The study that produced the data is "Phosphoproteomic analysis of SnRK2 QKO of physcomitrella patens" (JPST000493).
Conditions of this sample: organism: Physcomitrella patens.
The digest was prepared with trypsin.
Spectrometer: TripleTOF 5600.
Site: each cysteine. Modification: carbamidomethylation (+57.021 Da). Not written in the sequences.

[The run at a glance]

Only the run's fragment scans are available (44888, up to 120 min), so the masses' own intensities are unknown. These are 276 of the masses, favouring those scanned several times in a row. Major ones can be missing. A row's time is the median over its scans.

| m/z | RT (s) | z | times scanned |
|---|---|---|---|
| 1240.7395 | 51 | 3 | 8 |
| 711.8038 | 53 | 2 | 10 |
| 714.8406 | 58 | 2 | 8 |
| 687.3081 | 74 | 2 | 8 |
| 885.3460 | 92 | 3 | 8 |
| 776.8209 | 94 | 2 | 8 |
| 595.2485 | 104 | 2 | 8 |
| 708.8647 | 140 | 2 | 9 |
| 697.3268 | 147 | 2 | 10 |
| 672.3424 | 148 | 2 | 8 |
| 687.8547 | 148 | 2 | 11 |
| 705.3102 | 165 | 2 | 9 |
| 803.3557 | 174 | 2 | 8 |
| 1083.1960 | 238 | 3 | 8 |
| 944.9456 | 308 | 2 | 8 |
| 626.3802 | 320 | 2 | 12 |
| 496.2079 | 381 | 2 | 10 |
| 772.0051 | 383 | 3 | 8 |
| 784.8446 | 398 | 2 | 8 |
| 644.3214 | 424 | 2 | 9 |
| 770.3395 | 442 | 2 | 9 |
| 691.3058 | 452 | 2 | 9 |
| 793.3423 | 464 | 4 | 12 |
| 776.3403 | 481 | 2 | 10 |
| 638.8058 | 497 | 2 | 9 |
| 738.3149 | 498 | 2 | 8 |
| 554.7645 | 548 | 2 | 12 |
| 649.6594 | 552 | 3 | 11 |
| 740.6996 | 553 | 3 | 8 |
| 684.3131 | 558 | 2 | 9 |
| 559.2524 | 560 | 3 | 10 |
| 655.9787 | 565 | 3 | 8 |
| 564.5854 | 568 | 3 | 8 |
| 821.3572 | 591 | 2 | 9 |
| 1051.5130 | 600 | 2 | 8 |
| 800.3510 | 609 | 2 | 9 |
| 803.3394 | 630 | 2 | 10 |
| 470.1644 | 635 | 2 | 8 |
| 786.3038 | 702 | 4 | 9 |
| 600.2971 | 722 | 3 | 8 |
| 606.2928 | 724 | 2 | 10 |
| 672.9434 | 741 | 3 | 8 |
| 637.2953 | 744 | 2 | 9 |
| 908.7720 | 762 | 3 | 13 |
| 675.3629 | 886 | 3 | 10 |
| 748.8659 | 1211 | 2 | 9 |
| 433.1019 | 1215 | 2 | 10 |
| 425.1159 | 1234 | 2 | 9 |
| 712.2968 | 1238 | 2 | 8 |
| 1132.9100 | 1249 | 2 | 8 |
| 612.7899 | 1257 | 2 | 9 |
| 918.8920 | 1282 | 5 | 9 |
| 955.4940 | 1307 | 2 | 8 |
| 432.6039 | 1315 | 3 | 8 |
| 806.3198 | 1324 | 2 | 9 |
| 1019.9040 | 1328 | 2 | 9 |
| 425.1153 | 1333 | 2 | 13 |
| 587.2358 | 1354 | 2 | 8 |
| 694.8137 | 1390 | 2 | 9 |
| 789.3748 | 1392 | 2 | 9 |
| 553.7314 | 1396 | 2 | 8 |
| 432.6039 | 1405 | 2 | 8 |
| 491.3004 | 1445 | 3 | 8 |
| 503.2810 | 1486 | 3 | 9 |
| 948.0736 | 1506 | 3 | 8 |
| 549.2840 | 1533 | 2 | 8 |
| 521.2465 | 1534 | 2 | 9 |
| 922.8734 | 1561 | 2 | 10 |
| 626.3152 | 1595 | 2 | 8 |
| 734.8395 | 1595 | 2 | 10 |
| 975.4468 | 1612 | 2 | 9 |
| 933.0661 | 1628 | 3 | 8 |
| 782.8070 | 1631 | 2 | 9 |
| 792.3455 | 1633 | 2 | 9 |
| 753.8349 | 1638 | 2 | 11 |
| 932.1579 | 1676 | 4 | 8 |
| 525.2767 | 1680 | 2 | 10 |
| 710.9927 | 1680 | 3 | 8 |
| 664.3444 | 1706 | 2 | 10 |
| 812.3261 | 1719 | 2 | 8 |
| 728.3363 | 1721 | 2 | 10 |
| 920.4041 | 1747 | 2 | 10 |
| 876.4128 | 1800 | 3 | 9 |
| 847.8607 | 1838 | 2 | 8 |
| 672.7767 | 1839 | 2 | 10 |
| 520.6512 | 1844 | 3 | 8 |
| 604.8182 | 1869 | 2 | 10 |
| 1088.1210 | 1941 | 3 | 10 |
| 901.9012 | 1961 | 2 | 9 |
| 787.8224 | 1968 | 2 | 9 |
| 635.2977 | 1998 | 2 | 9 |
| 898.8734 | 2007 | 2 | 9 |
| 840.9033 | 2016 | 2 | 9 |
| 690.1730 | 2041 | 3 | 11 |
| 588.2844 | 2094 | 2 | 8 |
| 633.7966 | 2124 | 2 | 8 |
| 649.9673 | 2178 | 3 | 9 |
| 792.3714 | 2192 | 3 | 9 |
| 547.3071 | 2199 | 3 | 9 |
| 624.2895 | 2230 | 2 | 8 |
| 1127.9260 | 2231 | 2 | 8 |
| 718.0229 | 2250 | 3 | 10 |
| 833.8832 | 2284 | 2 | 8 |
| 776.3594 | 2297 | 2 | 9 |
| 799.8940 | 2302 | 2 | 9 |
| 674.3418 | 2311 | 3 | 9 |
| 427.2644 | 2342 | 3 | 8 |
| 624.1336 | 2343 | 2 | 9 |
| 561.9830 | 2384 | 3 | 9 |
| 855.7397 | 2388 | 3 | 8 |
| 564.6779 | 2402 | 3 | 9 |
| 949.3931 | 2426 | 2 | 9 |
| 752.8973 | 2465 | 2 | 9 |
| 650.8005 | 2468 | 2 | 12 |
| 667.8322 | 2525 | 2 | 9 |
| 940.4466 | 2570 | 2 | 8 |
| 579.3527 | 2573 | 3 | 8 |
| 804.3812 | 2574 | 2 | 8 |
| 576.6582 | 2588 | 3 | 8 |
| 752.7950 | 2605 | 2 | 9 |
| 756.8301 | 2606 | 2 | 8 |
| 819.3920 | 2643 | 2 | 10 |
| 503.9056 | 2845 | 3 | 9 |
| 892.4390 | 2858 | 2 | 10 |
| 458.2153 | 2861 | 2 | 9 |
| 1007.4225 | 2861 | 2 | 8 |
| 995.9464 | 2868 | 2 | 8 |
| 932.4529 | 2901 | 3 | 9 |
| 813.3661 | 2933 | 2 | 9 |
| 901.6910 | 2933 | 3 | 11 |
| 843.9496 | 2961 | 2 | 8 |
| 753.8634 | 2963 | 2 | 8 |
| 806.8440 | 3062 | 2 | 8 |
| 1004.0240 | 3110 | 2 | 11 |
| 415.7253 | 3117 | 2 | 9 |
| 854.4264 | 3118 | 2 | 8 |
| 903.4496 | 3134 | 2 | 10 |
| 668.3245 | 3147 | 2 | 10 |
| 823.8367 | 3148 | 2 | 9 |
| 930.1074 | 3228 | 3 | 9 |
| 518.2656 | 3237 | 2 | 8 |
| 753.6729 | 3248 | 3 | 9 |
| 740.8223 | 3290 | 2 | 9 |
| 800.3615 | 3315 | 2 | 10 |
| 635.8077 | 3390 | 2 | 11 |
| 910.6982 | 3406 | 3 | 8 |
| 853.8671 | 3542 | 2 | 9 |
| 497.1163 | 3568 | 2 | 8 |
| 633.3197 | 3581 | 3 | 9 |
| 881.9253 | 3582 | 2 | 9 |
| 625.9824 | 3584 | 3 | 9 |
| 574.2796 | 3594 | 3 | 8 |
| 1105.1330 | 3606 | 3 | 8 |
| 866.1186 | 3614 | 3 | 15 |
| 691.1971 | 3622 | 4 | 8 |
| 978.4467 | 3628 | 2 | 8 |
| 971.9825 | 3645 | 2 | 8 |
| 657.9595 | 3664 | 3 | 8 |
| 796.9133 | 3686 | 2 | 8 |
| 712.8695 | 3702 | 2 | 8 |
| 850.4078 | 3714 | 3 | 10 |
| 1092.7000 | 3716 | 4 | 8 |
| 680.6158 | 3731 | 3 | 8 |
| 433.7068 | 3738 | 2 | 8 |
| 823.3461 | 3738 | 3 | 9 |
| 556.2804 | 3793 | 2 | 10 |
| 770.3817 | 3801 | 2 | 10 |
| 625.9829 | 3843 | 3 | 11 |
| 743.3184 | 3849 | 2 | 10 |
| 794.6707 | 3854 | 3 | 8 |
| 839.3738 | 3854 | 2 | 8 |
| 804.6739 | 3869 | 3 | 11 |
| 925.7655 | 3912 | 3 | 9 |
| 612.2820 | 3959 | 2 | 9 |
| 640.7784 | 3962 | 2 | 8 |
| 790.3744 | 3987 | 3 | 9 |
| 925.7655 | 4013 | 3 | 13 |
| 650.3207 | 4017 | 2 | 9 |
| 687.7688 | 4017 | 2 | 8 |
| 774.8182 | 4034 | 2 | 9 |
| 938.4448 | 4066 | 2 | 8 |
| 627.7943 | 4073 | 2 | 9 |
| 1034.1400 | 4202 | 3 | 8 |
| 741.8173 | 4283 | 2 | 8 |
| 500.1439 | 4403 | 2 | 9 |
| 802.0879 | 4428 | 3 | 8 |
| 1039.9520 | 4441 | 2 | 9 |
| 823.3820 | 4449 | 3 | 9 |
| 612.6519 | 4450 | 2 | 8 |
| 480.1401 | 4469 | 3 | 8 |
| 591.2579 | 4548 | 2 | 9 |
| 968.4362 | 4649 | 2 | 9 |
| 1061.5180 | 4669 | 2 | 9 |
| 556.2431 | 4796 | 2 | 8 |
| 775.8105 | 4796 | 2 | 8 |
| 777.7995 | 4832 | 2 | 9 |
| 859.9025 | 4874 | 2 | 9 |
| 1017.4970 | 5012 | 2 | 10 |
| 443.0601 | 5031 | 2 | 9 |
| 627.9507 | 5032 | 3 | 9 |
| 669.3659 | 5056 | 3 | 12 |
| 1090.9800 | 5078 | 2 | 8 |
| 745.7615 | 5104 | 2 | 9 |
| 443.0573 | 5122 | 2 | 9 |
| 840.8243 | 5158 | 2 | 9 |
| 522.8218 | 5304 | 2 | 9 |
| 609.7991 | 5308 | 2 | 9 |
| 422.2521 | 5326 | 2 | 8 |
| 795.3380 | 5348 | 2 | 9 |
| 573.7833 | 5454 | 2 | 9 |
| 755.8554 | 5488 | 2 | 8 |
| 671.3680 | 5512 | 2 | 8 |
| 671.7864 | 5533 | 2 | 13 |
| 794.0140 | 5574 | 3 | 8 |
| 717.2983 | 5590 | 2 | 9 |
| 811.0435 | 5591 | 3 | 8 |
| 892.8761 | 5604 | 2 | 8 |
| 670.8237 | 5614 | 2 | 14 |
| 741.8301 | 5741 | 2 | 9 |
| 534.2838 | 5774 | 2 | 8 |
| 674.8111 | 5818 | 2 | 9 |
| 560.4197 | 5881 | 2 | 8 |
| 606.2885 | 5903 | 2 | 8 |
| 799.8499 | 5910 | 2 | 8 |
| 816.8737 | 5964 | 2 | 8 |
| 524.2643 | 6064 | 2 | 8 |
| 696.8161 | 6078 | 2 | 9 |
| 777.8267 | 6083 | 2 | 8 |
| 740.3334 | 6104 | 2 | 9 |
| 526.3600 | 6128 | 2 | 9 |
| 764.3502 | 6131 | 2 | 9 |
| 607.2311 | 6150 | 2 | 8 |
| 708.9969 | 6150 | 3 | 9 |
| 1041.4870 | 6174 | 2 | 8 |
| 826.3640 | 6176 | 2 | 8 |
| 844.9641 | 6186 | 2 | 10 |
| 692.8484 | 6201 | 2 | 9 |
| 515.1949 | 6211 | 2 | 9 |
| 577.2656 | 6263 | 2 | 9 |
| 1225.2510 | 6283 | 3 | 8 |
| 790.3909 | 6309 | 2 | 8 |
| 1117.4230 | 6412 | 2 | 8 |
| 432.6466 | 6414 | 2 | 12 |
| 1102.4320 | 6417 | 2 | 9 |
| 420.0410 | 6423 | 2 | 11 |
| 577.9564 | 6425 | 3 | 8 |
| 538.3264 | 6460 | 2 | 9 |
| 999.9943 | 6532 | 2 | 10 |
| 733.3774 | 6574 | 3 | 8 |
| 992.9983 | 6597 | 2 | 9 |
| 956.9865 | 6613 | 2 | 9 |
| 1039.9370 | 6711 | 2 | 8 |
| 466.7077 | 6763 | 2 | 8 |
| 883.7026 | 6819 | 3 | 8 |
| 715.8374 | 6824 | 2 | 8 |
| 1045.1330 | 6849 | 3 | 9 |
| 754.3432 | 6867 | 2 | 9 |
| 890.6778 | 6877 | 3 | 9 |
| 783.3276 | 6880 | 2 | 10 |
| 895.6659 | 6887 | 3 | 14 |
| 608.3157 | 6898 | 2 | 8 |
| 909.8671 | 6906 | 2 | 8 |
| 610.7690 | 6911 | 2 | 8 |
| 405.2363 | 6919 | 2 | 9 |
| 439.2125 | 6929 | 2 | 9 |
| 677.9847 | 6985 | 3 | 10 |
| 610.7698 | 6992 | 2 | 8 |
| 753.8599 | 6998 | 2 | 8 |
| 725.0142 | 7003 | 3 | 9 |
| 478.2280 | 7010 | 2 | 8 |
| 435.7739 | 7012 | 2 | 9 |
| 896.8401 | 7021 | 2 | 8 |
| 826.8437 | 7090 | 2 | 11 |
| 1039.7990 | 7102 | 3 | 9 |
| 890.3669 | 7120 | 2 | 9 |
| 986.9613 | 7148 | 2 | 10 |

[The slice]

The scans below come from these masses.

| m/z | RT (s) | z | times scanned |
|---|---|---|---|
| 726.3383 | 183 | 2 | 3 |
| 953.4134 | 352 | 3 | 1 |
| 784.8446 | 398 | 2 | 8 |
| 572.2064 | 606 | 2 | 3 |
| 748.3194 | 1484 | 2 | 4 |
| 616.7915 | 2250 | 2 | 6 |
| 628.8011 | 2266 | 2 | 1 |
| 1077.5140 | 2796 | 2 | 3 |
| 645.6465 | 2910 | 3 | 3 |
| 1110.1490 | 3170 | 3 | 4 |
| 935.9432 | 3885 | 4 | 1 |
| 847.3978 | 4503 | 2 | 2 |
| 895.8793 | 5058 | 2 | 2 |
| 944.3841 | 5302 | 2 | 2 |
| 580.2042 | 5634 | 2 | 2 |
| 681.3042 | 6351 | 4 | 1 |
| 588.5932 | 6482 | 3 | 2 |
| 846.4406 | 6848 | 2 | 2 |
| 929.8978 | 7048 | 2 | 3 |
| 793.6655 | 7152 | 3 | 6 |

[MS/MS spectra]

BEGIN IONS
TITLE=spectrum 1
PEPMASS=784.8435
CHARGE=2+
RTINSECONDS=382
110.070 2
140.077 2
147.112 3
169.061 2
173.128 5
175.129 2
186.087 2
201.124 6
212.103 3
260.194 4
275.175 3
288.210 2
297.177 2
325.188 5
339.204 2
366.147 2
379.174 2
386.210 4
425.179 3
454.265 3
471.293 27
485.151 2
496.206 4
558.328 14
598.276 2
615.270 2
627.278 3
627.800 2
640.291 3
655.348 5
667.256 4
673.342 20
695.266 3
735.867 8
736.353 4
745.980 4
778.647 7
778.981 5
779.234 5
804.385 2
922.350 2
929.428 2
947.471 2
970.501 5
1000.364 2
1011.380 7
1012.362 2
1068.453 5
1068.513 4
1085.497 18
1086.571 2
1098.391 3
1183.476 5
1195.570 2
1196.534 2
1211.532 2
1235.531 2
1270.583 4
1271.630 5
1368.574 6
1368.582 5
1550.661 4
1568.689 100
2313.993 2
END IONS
What each peak is:
y(1) +K: 147.112
y(2) +L: 260.194
y(4) +PN: 471.293
y(5) +S: 558.328
y(6) +D: 673.342
y(9) +S[Phospho]DI: 1068.453
y(10) +D: 1183.476
y(12) +GQ: 1368.574
b(2) +SL: 201.124
b(4) +GQ: 386.210
b(9): 1011.380
b(10) +S: 1098.391
y(4)-NH3: 454.265
y(6)-H2O: 655.348
y(9)-H3PO4: 970.501
y(10)-H3PO4: 1085.497
y(12)-H3PO4: 1270.583
b(12)-H3PO4: 1211.532
a(2): 173.128
prec-H3PO4++: 735.867
prec: 1568.689
internal GQ: 186.087
internal PN: 212.103
internal PNL: 325.188
Top hit: SLGQDS[Phospho]DIDSPNLK 99%

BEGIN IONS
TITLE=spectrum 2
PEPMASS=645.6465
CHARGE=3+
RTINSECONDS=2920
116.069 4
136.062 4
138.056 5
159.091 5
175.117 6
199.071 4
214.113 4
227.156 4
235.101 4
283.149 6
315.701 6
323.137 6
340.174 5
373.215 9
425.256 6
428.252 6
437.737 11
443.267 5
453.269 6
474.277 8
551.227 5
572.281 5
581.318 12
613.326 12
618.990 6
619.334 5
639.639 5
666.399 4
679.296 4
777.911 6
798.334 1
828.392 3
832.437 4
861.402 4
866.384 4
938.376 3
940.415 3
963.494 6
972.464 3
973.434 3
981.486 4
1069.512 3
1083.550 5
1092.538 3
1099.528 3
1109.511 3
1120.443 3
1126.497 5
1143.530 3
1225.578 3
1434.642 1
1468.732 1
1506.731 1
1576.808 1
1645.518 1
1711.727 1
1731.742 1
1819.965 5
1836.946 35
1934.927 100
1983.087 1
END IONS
What each peak is:
y(1) +R: 175.117
y(3) +WI: 474.277
y(4)++ +R: 315.701
y(5)++ +D: 373.215
y(6)++ +E: 437.737
y(9)++ +GPD: 572.281
y(13)++: 777.911
y(14)++ +S[Phospho]: 861.402
b(5): 551.227
b(6) +Q: 679.296
y(7)-NH3: 972.464
y(8)-NH3: 1069.512
b(3)-H3PO4: 283.149
b(4)-H3PO4: 340.174
b(6)-H3PO4: 581.318
b(10)-H3PO4: 963.494
b(11)-H3PO4: 1092.538
prec-H2O+++: 639.639
prec: 1934.927
imm W: 159.091
Top hit: RGS[Phospho]GIQLGPDEDRWIR 99%

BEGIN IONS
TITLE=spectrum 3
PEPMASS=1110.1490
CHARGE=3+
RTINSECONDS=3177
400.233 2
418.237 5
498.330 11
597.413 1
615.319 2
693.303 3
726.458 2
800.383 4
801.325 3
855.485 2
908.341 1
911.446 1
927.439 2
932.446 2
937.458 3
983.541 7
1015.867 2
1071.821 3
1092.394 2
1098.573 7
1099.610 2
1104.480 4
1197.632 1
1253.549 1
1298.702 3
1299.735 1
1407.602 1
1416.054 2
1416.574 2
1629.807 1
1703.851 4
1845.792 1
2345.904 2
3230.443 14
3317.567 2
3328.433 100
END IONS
What each peak is:
y(4): 498.330
y(5) +V: 597.413
y(6) +E: 726.458
y(7) +E: 855.485
y(8) +Q: 983.541
y(9) +D: 1098.573
y(10) +V: 1197.632
y(11) +T: 1298.702
y(14) +DSE: 1629.807
b(5): 615.319
b(7) +GQ: 800.383
b(8) +H: 937.458
b(12)++: 693.303
b(17)++: 1015.867
b(20) +TVD: 2345.904
b(24)++: 1416.054
b(14)-H3PO4++: 801.325
prec-NH3+++: 1104.480
prec: 3328.433
Top hit: TLRDEGQHM[Oxidation]EGDFS[Phospho]DSETVDQEEVPLIR 85%; or anything else 15%

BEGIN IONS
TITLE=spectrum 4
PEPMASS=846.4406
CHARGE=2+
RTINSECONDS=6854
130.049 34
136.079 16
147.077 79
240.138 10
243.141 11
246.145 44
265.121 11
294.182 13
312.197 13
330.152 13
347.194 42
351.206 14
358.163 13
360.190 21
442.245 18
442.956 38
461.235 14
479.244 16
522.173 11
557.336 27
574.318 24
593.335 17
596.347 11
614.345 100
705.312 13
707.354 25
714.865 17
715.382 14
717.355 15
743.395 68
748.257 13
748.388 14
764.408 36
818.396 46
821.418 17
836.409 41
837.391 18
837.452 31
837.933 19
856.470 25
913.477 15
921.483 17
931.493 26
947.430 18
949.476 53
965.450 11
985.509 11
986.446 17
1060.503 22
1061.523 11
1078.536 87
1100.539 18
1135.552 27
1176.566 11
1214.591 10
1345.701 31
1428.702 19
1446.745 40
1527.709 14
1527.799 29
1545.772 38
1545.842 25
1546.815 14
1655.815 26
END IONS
What each peak is:
y(1) +Q: 147.077
y(2) +V: 246.145
y(3) +T: 347.194
y(5) +PL: 557.336
y(6) +G: 614.345
y(7) +E: 743.395
y(8) +I: 856.470
y(9) +E: 985.509
y(10) +D: 1100.539
b(4): 479.244
b(6) +LD: 707.354
b(7) +E: 836.409
b(8) +I: 949.476
b(9) +E: 1078.536
b(10) +G: 1135.552
b(12) +PL: 1345.701
b(13) +T: 1446.745
y(1)-NH3: 130.049
y(6)-H2O: 596.347
b(3)-H2O: 360.190
b(4)-H2O: 461.235
b(5)-H2O: 574.318
b(7)-H2O: 818.396
b(8)-H2O: 931.493
b(9)-H2O: 1060.503
b(11)-H2O: 1214.591
b(13)-H2O: 1428.702
b(14)-H2O: 1527.799
prec-NH3++: 837.933
internal TY: 265.121
internal LDE: 358.163
Top hit: LTYTLDEIEGPLTVQ 99%

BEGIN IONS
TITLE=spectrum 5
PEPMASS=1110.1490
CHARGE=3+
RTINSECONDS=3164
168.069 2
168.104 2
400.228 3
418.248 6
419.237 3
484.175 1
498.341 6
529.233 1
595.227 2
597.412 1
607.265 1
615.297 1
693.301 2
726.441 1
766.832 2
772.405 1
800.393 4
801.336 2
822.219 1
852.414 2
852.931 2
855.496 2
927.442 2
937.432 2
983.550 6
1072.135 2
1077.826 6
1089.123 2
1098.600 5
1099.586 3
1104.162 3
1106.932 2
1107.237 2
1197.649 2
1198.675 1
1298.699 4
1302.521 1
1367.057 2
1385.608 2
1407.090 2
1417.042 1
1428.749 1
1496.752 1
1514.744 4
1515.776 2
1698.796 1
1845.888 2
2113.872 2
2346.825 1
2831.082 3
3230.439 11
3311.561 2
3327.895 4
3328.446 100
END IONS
The same precursor as scan 3 and at about the same time. Shared peaks include scan 3's b(12)++, y(4), y(5), y(6), y(7), y(8), y(10) and y(11).
What each peak is:
y(4): 498.341
y(5) +V: 597.412
y(6) +E: 726.441
y(7) +E: 855.496
y(8) +Q: 983.550
y(9) +D: 1098.600
y(10) +V: 1197.649
y(11) +T: 1298.699
y(13) +SE: 1514.744
b(7): 800.393
b(8) +H: 937.432
b(10)++ +M[Oxidation]E: 607.265
b(12)++ +GD: 693.301
b(13)++ +F: 766.832
b(24): 2831.082
y(7)-H2O++: 419.237
y(13)-H2O: 1496.752
y(15)-H3PO4: 1698.796
y(16)-H3PO4: 1845.888
b(14)-H3PO4++: 801.336
b(19)-H2O++: 1106.932
b(24)-H3PO4++: 1367.057
prec-H2O+++: 1104.162
prec: 3328.446
Top hit: TLRDEGQHM[Oxidation]EGDFS[Phospho]DSETVDQEEVPLIR 80%; or TLRDEGQHM[Oxidation]EGDFSDS[Phospho]ETVDQEEVPLIR 15%

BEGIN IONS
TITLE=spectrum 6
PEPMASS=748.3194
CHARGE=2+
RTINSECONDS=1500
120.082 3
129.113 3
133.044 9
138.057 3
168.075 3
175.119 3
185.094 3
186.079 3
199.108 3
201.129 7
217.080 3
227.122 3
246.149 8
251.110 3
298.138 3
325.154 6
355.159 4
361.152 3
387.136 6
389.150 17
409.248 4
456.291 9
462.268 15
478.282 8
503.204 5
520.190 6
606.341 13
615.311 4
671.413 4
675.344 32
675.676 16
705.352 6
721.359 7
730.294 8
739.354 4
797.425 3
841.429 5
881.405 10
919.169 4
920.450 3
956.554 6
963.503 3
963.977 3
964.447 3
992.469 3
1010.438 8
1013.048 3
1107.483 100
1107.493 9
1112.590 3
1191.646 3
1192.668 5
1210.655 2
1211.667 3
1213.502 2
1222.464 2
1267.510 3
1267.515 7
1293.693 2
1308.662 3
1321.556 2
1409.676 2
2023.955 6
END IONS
What each peak is:
y(1) +R: 175.119
y(4) +GFV: 478.282
y(6) +GA: 606.341
y(7) +D: 721.359
y(8) +C: 881.405
y(9) +E: 1010.438
y(10) +P: 1107.493
y(11) +C: 1267.515
b(3) +DLC: 389.150
b(11): 1222.464
a(3): 361.152
internal CPE: 387.136
imm F: 120.082
imm R: 129.113
imm C(cam): 133.044
Top hit: DLCPECDGAGFVR 99%

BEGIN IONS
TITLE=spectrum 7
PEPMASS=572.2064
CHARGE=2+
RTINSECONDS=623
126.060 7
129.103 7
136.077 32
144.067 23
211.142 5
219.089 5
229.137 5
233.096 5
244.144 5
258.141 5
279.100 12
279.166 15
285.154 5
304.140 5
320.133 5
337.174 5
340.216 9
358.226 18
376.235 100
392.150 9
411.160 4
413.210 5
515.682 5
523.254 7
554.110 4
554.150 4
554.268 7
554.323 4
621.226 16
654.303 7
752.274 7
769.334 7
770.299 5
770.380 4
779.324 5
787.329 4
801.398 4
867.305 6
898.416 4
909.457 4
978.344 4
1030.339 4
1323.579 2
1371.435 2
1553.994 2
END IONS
What each peak is:
y(5): 621.226
y(6) +M: 752.274
y(7) +D: 867.305
y(8) +Y: 1030.339
y(8)++: 515.682
b(3) +[Acetyl]-AYD: 392.150
y(1)-H2O: 129.103
y(5)-H3PO4: 523.254
y(6)-H3PO4: 654.303
imm Y: 136.077
Top hit: [Acetyl]-AYDMGYSS[Phospho]K 60%; or [Acetyl]-AYDMGYS[Phospho]SK 35%

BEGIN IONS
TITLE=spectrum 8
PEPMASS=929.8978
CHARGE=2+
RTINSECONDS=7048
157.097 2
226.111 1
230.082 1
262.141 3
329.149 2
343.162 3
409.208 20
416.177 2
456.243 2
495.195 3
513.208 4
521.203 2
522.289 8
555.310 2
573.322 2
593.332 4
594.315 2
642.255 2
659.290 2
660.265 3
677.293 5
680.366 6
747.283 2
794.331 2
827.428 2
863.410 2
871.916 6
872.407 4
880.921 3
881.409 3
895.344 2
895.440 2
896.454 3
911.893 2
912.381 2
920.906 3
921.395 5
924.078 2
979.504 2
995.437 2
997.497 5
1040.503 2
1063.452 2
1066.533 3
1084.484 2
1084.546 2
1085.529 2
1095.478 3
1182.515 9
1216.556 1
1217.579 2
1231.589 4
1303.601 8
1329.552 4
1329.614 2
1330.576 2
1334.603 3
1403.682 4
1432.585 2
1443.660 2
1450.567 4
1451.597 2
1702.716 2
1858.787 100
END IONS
What each peak is:
y(2) +DK: 262.141
y(3) +F: 409.208
y(4) +I: 522.289
y(5) +A: 593.332
y(6) +S: 680.366
y(7) +F: 827.428
y(9) +TS[Phospho]: 1095.478
y(10) +S: 1182.515
y(11) +F: 1329.552
y(14)++ +GSN: 794.331
y(15) +D: 1702.716
b(2) +GV: 157.097
b(4) +DG: 329.149
b(5) +S: 416.177
b(7) +NF: 677.293
b(14): 1450.567
y(8)-H3PO4: 896.454
y(9)-H3PO4: 997.497
y(10)-H3PO4: 1084.546
y(11)-H3PO4: 1231.589
b(7)-H2O: 659.290
b(7)-NH3: 660.265
b(8)-NH3: 747.283
b(14)-H2O: 1432.585
prec-H3PO4++: 880.921
prec-H2O++: 920.906
prec-NH3++: 921.395
prec: 1858.787
Top hit: GVDGSNFSTS[Phospho]FSAIFDK 80%; or GVDGSNFST[Phospho]SFSAIFDK 15%

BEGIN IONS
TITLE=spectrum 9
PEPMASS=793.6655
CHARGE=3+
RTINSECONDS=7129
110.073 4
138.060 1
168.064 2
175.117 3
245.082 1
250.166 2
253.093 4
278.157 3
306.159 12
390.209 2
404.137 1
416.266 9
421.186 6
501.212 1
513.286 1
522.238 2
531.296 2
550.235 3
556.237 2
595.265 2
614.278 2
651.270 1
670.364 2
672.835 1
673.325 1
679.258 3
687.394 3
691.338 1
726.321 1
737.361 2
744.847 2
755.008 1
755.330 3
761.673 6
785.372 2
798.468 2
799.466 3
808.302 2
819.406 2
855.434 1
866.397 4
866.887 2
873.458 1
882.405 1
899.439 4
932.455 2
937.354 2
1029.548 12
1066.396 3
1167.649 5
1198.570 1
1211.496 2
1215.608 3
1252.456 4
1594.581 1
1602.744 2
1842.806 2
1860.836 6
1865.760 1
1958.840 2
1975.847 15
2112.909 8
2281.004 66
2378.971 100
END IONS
What each peak is:
y(1) +R: 175.117
y(3) +LQ: 416.266
y(4) +D: 531.296
y(5) +R: 687.394
y(8) +IND: 1029.548
y(10) +AD: 1215.608
y(11)++ +E: 672.835
y(12)++ +E: 737.361
y(13) +E: 1602.744
y(14)++ +E: 866.397
y(15) +E: 1860.836
y(16) +D: 1975.847
y(17) +H: 2112.909
b(3) +S[Phospho]VH: 404.137
y(4)-H2O: 513.286
y(5)-NH3: 670.364
y(7)-NH3: 899.439
y(10)-NH3: 1198.570
y(15)-H2O: 1842.806
y(16)-NH3: 1958.840
b(3)-H3PO4: 306.159
b(4)-H3PO4: 421.186
b(5)-H3PO4: 550.235
b(6)-H3PO4: 679.258
b(7)-H3PO4: 808.302
b(8)-H3PO4: 937.354
b(9)-H3PO4: 1066.396
b(11)-H3PO4: 1252.456
b(16)-H3PO4: 1865.760
internal NDRD: 501.212
imm H: 110.073
Top hit: S[Phospho]VHDEEEEEADINDRDLQR 99%

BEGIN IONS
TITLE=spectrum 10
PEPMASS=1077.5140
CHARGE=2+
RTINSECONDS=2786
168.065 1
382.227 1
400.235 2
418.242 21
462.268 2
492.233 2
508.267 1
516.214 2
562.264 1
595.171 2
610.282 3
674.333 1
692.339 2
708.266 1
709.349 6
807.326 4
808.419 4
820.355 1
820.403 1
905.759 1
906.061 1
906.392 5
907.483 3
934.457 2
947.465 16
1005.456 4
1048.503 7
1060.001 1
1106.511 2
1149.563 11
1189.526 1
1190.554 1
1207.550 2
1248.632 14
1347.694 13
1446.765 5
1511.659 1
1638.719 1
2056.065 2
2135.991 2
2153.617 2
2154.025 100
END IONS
What each peak is:
y(4): 492.233
y(6) +TV: 692.339
y(9) +PGT: 947.465
y(10) +T: 1048.503
y(11) +T: 1149.563
y(12) +V: 1248.632
y(13) +V: 1347.694
y(14) +V: 1446.765
b(5): 595.171
b(6) +L: 708.266
b(7) +V: 807.326
b(8) +V: 906.392
b(9) +V: 1005.456
b(10) +T: 1106.511
b(11) +T: 1207.550
y(6)-H2O: 674.333
b(6)-H3PO4: 610.282
b(7)-H3PO4: 709.349
b(8)-H3PO4: 808.419
b(9)-H3PO4: 907.483
b(11)-NH3: 1190.554
prec: 2154.025
Top hit: SNS[Phospho]PELVVVTTPGTTVSEEK 60%; or S[Phospho]NSPELVVVTTPGTTVSEEK 30%

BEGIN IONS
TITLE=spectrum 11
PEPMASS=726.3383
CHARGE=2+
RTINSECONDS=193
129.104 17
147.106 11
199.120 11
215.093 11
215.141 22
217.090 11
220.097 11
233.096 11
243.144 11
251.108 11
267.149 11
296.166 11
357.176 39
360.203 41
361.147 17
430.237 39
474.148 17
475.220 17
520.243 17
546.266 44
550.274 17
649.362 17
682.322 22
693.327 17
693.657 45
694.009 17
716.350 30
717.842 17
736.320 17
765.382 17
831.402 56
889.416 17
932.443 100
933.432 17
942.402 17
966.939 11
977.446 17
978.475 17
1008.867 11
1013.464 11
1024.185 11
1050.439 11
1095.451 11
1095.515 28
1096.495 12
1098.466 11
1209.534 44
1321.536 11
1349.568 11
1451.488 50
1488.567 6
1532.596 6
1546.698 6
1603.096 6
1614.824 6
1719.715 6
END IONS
What each peak is:
y(3) +ANR: 360.203
y(4) +D: 475.220
y(5) +A: 546.266
y(8) +DAV: 831.402
y(9) +T: 932.443
y(10) +Y: 1095.515
y(11) +N: 1209.534
b(3) +LEN: 357.176
b(4) +Y: 520.243
b(6) +TD: 736.320
b(9) +AVA: 977.446
a(2): 215.141
prec-NH3++: 717.842
Top hit: LENYTDAVADANR 99%

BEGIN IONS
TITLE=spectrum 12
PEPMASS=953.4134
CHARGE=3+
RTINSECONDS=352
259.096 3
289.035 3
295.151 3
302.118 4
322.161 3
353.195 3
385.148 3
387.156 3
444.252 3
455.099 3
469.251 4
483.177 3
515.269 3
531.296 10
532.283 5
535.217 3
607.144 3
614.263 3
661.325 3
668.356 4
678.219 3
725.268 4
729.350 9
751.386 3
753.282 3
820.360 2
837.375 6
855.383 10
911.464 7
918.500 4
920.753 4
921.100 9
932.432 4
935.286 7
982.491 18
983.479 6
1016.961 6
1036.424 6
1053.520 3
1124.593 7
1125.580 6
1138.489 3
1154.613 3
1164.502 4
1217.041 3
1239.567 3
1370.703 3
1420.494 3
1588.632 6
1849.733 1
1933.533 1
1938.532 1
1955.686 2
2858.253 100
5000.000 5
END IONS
What each peak is:
y(5): 531.296
y(6) +H: 668.356
y(9) +GSV: 911.464
y(12) +AAA: 1124.593
y(22)++: 1164.502
b(4): 444.252
y(14)-CH4SO: 1370.703
b(7)-H3PO4: 729.350
prec-H3PO4+++: 920.753
prec: 2858.253
internal DEAA: 387.156
Top hit: SKLDSES[Phospho]PDEAANYM[Oxidation]AAAGSVHPSTAR 65%; or SKLDS[Phospho]ESPDEAANYM[Oxidation]AAAGSVHPSTAR 15%; or SKLDSESPDEAANY[Phospho]M[Oxidation]AAAGSVHPSTAR 5%; or anything else 15%

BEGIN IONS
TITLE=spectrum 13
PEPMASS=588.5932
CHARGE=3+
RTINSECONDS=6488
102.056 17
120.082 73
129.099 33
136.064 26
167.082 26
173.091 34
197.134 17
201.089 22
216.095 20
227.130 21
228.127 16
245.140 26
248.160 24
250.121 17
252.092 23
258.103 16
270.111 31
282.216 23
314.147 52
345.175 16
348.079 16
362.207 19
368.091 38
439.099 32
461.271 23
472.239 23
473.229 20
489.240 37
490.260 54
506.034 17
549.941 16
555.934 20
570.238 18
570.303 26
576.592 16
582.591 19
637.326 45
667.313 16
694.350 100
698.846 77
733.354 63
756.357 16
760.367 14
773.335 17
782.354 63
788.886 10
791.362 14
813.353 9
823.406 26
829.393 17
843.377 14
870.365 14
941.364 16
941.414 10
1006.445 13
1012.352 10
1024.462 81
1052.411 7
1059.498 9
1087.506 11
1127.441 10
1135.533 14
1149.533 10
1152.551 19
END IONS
What each peak is:
y(2) +TK: 248.160
y(3) +N: 362.207
y(4) +Q: 490.260
y(5) +F: 637.326
y(6) +G: 694.350
y(7) +E: 823.406
y(10) +GGS: 1024.462
y(11) +K: 1152.551
y(13)++ +PF: 698.846
y(14)++ +S[Phospho]: 782.354
b(2) +AE: 201.089
b(3) +S[Phospho]: 368.091
b(9): 941.364
b(11) +EG: 1127.441
y(3)-NH3: 345.175
y(4)-NH3: 473.229
y(10)-H2O: 1006.445
y(11)-NH3: 1135.533
y(14)-H3PO4++: 733.354
y(14)-H2O++: 773.335
b(3)-H3PO4: 270.111
b(8)-H3PO4: 756.357
b(10)-H2O: 1052.411
a(2): 173.091
prec-H3PO4+++: 555.934
prec-H2O+++: 582.591
imm E: 102.056
imm F: 120.082
Top hit: AES[Phospho]PFKGGSEGFQNTK 99%

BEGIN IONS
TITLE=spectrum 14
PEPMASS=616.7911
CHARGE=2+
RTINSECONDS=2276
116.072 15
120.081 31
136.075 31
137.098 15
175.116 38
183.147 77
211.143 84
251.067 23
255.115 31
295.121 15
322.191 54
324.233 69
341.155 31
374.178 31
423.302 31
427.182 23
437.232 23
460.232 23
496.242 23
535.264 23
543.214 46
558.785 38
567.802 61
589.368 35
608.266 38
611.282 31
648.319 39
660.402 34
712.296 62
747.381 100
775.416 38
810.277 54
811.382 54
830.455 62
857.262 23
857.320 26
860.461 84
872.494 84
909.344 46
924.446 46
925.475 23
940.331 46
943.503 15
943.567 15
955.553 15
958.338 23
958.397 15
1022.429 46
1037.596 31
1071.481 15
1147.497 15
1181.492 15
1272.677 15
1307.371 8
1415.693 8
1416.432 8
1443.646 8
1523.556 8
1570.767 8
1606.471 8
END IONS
What each peak is:
y(1) +R: 175.116
y(2) +F: 322.191
y(6): 810.277
y(7) +V: 909.344
y(8) +L: 1022.429
b(2) +PL: 211.143
b(3) +L: 324.233
b(4) +V: 423.302
y(6)-H3PO4: 712.296
y(7)-H3PO4: 811.382
y(8)-H3PO4: 924.446
a(2): 183.147
prec-H3PO4++: 567.802
prec-NH3++: 608.266
imm F: 120.081
Top hit: PLLVSM[Oxidation]SS[Phospho]FR 55%; or PLLVSM[Oxidation]S[Phospho]SFR 30%; or PLLVS[Phospho]M[Oxidation]SSFR 15%

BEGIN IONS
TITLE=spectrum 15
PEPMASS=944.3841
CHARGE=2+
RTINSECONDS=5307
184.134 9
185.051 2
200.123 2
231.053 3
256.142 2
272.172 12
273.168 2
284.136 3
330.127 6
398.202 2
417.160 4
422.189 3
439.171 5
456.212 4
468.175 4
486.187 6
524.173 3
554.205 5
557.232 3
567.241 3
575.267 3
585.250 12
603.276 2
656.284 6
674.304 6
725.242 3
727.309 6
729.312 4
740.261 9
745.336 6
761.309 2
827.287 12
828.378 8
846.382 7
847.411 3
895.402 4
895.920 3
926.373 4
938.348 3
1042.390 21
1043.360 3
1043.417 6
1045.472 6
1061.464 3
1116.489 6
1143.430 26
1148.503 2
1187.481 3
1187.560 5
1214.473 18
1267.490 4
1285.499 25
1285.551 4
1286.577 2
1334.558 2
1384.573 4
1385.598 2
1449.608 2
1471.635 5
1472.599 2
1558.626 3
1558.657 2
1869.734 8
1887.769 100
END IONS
What each peak is:
y(2) +PR: 272.172
y(3) +S[Phospho]: 439.171
y(4) +D: 554.205
y(6) +GE: 740.261
y(7) +S: 827.287
y(9) +SQ: 1042.390
y(10) +T: 1143.430
y(11) +A: 1214.473
y(12) +A: 1285.499
y(13) +V: 1384.573
y(14) +S: 1471.635
y(15) +S: 1558.626
b(3) +DDV: 330.127
b(4) +S: 417.160
b(7) +SVA: 674.304
b(8) +A: 745.336
b(9) +T: 846.382
b(11) +SQ: 1061.464
b(12) +S: 1148.503
b(14) +GE: 1334.558
b(15) +D: 1449.608
y(4)-H3PO4: 456.212
y(7)-H3PO4: 729.312
y(10)-H3PO4: 1045.472
y(11)-H3PO4: 1116.489
y(12)-H2O: 1267.490
y(13)-H3PO4: 1286.577
y(14)-H2O++: 727.309
b(5)-H2O: 486.187
b(6)-H2O: 585.250
b(7)-H2O: 656.284
b(9)-H2O: 828.378
prec-H3PO4++: 895.402
prec: 1887.769
Top hit: DDVSSVAATSQSGEDS[Phospho]PR 99%

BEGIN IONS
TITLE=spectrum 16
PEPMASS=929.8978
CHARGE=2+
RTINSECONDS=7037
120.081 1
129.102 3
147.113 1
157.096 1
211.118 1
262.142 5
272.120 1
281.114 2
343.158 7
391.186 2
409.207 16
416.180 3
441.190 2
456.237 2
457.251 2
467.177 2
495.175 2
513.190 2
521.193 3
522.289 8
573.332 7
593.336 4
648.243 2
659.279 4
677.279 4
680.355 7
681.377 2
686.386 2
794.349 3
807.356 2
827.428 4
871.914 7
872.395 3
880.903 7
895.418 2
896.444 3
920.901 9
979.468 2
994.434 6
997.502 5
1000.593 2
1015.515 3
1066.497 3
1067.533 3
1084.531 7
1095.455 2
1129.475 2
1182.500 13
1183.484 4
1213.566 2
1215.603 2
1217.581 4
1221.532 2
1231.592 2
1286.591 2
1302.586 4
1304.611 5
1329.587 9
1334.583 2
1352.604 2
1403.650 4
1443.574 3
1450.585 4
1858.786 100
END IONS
What each peak is:
y(1) +K: 147.113
y(2) +D: 262.142
y(3) +F: 409.207
y(4) +I: 522.289
y(5) +A: 593.336
y(6) +S: 680.355
y(7) +F: 827.428
y(8) +S[Phospho]: 994.434
y(9) +T: 1095.455
y(10) +S: 1182.500
y(11) +F: 1329.587
y(14)++ +GSN: 794.349
b(2) +GV: 157.096
b(3) +D: 272.120
b(5) +GS: 416.180
b(7) +NF: 677.279
b(14): 1450.585
y(8)-H3PO4: 896.444
y(9)-H3PO4: 997.502
y(10)-H3PO4: 1084.531
y(11)-H3PO4: 1231.592
b(6)-NH3: 513.190
b(7)-H2O: 659.279
b(14)-H3PO4: 1352.604
a(2): 129.102
prec-H3PO4++: 880.903
prec-H2O++: 920.901
prec: 1858.786
imm F: 120.081
Top hit: GVDGSNFSTS[Phospho]FSAIFDK 95%

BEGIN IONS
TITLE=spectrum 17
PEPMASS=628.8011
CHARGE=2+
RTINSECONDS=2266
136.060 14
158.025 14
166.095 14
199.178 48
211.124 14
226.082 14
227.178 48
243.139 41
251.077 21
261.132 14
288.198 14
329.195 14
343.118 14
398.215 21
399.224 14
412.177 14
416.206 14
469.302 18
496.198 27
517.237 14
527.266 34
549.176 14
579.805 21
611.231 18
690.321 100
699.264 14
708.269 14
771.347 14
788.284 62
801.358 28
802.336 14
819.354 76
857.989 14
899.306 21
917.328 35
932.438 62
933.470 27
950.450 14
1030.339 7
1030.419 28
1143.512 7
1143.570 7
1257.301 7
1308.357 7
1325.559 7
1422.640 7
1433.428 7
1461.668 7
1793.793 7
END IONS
What each peak is:
y(3) +GPR: 329.195
y(4) +S[Phospho]: 496.198
y(6) +YE: 788.284
y(7) +E: 917.328
y(8) +L: 1030.419
y(9) +L: 1143.512
b(2) +LL: 227.178
b(4) +LE: 469.302
y(4)-H3PO4: 398.215
y(5)-H3PO4: 527.266
y(6)-H3PO4: 690.321
y(7)-H3PO4: 819.354
y(8)-H3PO4: 932.438
a(2): 199.178
prec-H3PO4++: 579.805
Top hit: LLLEYES[Phospho]GPR 99%

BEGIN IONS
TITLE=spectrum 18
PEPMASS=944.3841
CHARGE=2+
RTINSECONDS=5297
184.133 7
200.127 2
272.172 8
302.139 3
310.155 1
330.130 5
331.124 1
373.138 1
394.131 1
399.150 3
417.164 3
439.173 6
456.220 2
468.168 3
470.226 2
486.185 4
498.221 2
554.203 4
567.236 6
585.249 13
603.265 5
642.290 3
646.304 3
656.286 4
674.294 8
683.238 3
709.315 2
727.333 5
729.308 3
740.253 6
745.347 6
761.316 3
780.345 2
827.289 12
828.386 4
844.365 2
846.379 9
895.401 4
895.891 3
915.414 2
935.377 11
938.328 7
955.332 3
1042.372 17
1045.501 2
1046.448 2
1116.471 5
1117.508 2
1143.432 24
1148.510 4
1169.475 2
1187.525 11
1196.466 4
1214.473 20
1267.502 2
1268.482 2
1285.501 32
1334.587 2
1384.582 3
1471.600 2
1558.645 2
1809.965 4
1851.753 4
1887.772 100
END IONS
The same precursor as scan 15 and at about the same time. The peaks in common include scan 15's y(6), y(7), y(9), y(10), y(11), y(12), y(13) and y(15).
What each peak is:
y(2) +PR: 272.172
y(3) +S[Phospho]: 439.173
y(4) +D: 554.203
y(5) +E: 683.238
y(6) +G: 740.253
y(7) +S: 827.289
y(9) +SQ: 1042.372
y(10) +T: 1143.432
y(11) +A: 1214.473
y(12) +A: 1285.501
y(13) +V: 1384.582
y(14) +S: 1471.600
y(15) +S: 1558.645
b(3) +DDV: 330.130
b(4) +S: 417.164
b(6) +SV: 603.265
b(7) +A: 674.294
b(8) +A: 745.347
b(9) +T: 846.379
b(12) +SQS: 1148.510
b(14) +GE: 1334.587
y(4)-H3PO4: 456.220
y(6)-H3PO4: 642.290
y(7)-H3PO4: 729.308
y(8)-NH3: 938.328
y(11)-H3PO4: 1116.471
y(11)-H2O: 1196.466
y(12)-H2O: 1267.502
y(12)-NH3: 1268.482
b(4)-H2O: 399.150
b(5)-H2O: 486.185
b(6)-H2O: 585.249
b(7)-H2O: 656.286
b(8)-H2O: 727.333
b(9)-H2O: 828.386
b(10)-H2O: 915.414
b(13)-H2O: 1187.525
a(3): 302.139
a(7): 646.304
prec-H3PO4++: 895.401
prec-H2O++: 935.377
prec: 1887.772
Top hit: DDVSSVAATSQSGEDS[Phospho]PR 99%

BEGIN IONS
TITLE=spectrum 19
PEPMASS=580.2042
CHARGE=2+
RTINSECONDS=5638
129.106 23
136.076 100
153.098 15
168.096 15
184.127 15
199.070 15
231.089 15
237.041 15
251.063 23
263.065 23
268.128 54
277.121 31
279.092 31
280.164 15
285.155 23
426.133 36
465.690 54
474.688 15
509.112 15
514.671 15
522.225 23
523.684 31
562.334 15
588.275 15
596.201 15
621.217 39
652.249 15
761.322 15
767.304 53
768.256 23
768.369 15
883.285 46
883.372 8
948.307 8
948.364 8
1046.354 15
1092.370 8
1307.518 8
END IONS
What each peak is:
y(5): 621.217
y(6) +M[Oxidation]: 768.256
y(7) +D: 883.285
y(8) +Y: 1046.354
y(8)++: 523.684
b(2) +[Acetyl]-AY: 277.121
b(5) +DM[Oxidation]G: 596.201
y(8)-H2O++: 514.671
internal YDM[Oxidation]: 426.133
imm Y: 136.076
Top hit: [Acetyl]-AYDM[Oxidation]GY[Phospho]SSK 50%; or [Acetyl]-AYDM[Oxidation]GYSS[Phospho]K 35%; or [Acetyl]-AYDM[Oxidation]GYS[Phospho]SK 15%

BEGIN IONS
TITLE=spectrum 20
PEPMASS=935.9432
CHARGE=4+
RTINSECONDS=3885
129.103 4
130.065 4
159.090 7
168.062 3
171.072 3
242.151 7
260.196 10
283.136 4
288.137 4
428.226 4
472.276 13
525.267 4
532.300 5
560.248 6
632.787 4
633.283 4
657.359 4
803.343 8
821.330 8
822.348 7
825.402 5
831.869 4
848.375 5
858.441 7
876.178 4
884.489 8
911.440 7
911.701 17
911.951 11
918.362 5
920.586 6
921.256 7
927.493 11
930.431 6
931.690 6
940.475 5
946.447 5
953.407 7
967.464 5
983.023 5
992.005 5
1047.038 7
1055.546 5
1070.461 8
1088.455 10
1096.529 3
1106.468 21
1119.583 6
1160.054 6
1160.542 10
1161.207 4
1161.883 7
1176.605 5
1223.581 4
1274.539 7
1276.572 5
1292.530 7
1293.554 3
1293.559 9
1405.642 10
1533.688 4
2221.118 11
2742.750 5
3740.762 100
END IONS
What each peak is:
y(2) +LK: 260.196
y(4) +PD: 472.276
y(6) +NA: 657.359
y(14)++: 825.402
b(5): 560.248
b(8) +SSS: 821.330
b(11) +PST: 1106.468
b(12) +W: 1292.530
b(13) +L: 1405.642
b(14) +Q: 1533.688
b(31)+++: 1161.207
y(1)-H2O: 129.103
y(17)-NH3++: 967.464
y(19)-H3PO4++: 1055.546
y(20)-H3PO4++: 1119.583
y(20)-NH3++: 1160.054
b(8)-H2O: 803.343
b(11)-H2O: 1088.455
b(12)-H2O: 1274.539
prec-H3PO4++++: 911.440
prec-NH3++++: 931.690
prec: 3740.762
internal WLQ: 428.226
imm W: 159.090
Top hit: TSFSHSSSPSTWLQQETSIS[Phospho]PKREDTVNAPDLK 65%; or TSFSHSSSPSTWLQQETSISPKREDT[Phospho]VNAPDLK 20%; or anything else 15%

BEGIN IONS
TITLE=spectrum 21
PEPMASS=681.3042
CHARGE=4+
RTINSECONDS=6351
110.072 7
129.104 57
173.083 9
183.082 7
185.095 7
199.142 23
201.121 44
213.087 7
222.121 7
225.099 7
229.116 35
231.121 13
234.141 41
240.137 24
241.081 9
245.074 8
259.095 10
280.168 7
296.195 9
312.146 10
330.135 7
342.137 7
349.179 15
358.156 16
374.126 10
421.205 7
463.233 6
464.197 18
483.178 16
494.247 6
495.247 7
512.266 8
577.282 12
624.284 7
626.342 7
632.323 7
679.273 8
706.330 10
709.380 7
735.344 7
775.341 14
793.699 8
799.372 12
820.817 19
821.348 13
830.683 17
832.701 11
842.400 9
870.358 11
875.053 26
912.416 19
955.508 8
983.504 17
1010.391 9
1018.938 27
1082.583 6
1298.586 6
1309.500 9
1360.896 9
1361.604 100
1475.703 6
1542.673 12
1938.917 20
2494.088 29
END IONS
What each peak is:
y(2) +SK: 234.141
y(4) +DD: 464.197
y(5) +I: 577.282
y(6) +E: 706.330
y(8) +HS[Phospho]: 1010.391
y(13)++: 820.817
y(14)++ +V: 870.358
y(17)++ +PSI: 1018.938
y(21): 2494.088
y(22)+++ +E: 875.053
b(2) +VE: 229.116
b(3) +E: 358.156
b(9): 983.504
b(10) +V: 1082.583
y(1)-H2O: 129.104
y(7)-H3PO4: 775.341
y(8)-H3PO4: 912.416
y(11)-H3PO4: 1298.586
y(13)-H3PO4: 1542.673
y(17)-H3PO4: 1938.917
a(2): 201.121
a(9): 955.508
prec++: 1361.604
internal DE: 245.074
imm H: 110.072
Top hit: VEEAEKPSIVDEEEKHS[Phospho]EIDDSK 99%

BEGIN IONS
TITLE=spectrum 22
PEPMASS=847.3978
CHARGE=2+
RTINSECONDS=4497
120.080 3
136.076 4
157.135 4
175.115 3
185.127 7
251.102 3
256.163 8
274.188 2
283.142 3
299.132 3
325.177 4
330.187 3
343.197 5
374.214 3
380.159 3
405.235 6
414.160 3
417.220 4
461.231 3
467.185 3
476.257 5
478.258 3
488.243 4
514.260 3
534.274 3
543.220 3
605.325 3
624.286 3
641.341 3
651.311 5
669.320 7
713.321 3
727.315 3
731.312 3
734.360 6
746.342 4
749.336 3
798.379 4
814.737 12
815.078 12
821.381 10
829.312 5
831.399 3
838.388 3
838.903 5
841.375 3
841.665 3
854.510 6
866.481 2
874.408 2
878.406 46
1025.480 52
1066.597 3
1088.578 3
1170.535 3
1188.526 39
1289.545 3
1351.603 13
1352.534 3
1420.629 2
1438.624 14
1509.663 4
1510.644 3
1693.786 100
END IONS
What each peak is:
y(2) +VR: 274.188
y(3) +M: 405.235
y(4) +A: 476.257
y(6) +EE: 734.360
y(7) +S: 821.381
y(8) +G: 878.406
y(9) +F: 1025.480
y(10) +Y: 1188.526
y(11) +Y: 1351.603
y(12) +S: 1438.624
y(13) +A: 1509.663
b(2) +AL: 185.127
b(3) +A: 256.163
b(4) +S: 343.197
b(6) +YY: 669.320
b(12): 1289.545
b(13) +M: 1420.629
y(10)-H2O: 1170.535
y(13)-H2O++: 746.342
b(5)-H2O: 488.243
b(6)-H2O: 651.311
b(7)-H2O: 798.379
a(2): 157.135
prec-H2O++: 838.388
prec: 1693.786
internal SY: 251.102
imm F: 120.080
imm Y: 136.076
Top hit: ALASYYFGSEEAMVR 99%

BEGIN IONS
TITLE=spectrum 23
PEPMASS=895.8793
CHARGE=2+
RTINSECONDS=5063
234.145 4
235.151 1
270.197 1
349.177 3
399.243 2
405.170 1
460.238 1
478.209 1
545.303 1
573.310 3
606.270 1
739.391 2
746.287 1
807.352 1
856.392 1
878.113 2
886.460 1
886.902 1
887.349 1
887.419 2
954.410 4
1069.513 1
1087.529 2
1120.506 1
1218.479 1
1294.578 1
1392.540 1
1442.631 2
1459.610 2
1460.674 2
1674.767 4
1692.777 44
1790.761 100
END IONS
What each peak is:
y(2) +SK: 234.145
y(3) +D: 349.177
y(4) +E: 478.209
y(5) +Q: 606.270
y(7) +SN: 807.352
y(8) +F: 954.410
y(10) +PS[Phospho]: 1218.479
y(12) +SS: 1392.540
b(2) +RL: 270.197
b(3) +E: 399.243
b(5) +SS: 573.310
b(12): 1442.631
y(10)-H3PO4: 1120.506
y(12)-H3PO4: 1294.578
b(7)-H3PO4: 739.391
b(8)-H3PO4: 886.460
b(10)-H3PO4: 1087.529
prec: 1790.761
Top hit: RLESSPS[Phospho]FSNQEDSK 85%; or anything else 15%

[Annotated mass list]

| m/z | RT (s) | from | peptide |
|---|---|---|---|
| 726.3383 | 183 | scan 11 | LENYTDAVADANR |
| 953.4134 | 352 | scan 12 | SKLDSES[Phospho]PDEAANYM[Oxidation]AAAGSVHPSTAR (site uncertain) |
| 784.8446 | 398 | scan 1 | SLGQDS[Phospho]DIDSPNLK |
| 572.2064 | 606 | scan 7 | [Acetyl]-AYDMGYSS[Phospho]K (site uncertain) |
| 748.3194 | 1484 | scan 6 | DLCPECDGAGFVR |
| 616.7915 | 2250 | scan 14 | PLLVSM[Oxidation]SS[Phospho]FR (site uncertain) |
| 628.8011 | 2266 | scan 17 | LLLEYES[Phospho]GPR |
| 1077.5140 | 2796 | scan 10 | SNS[Phospho]PELVVVTTPGTTVSEEK (site uncertain) |
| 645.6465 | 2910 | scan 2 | RGS[Phospho]GIQLGPDEDRWIR |
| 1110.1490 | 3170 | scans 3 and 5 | TLRDEGQHM[Oxidation]EGDFS[Phospho]DSETVDQEEVPLIR |
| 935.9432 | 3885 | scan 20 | TSFSHSSSPSTWLQQETSIS[Phospho]PKREDTVNAPDLK (site uncertain) |
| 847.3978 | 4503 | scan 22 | ALASYYFGSEEAMVR |
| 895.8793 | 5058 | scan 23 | RLESSPS[Phospho]FSNQEDSK |
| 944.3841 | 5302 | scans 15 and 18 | DDVSSVAATSQSGEDS[Phospho]PR |
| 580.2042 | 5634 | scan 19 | [Acetyl]-AYDM[Oxidation]GY[Phospho]SSK (site uncertain) |
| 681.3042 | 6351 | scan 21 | VEEAEKPSIVDEEEKHS[Phospho]EIDDSK |
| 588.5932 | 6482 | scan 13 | AES[Phospho]PFKGGSEGFQNTK |
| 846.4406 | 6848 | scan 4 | LTYTLDEIEGPLTVQ |
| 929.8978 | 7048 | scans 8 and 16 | GVDGSNFSTS[Phospho]FSAIFDK |
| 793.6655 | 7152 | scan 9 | S[Phospho]VHDEEEEEADINDRDLQR |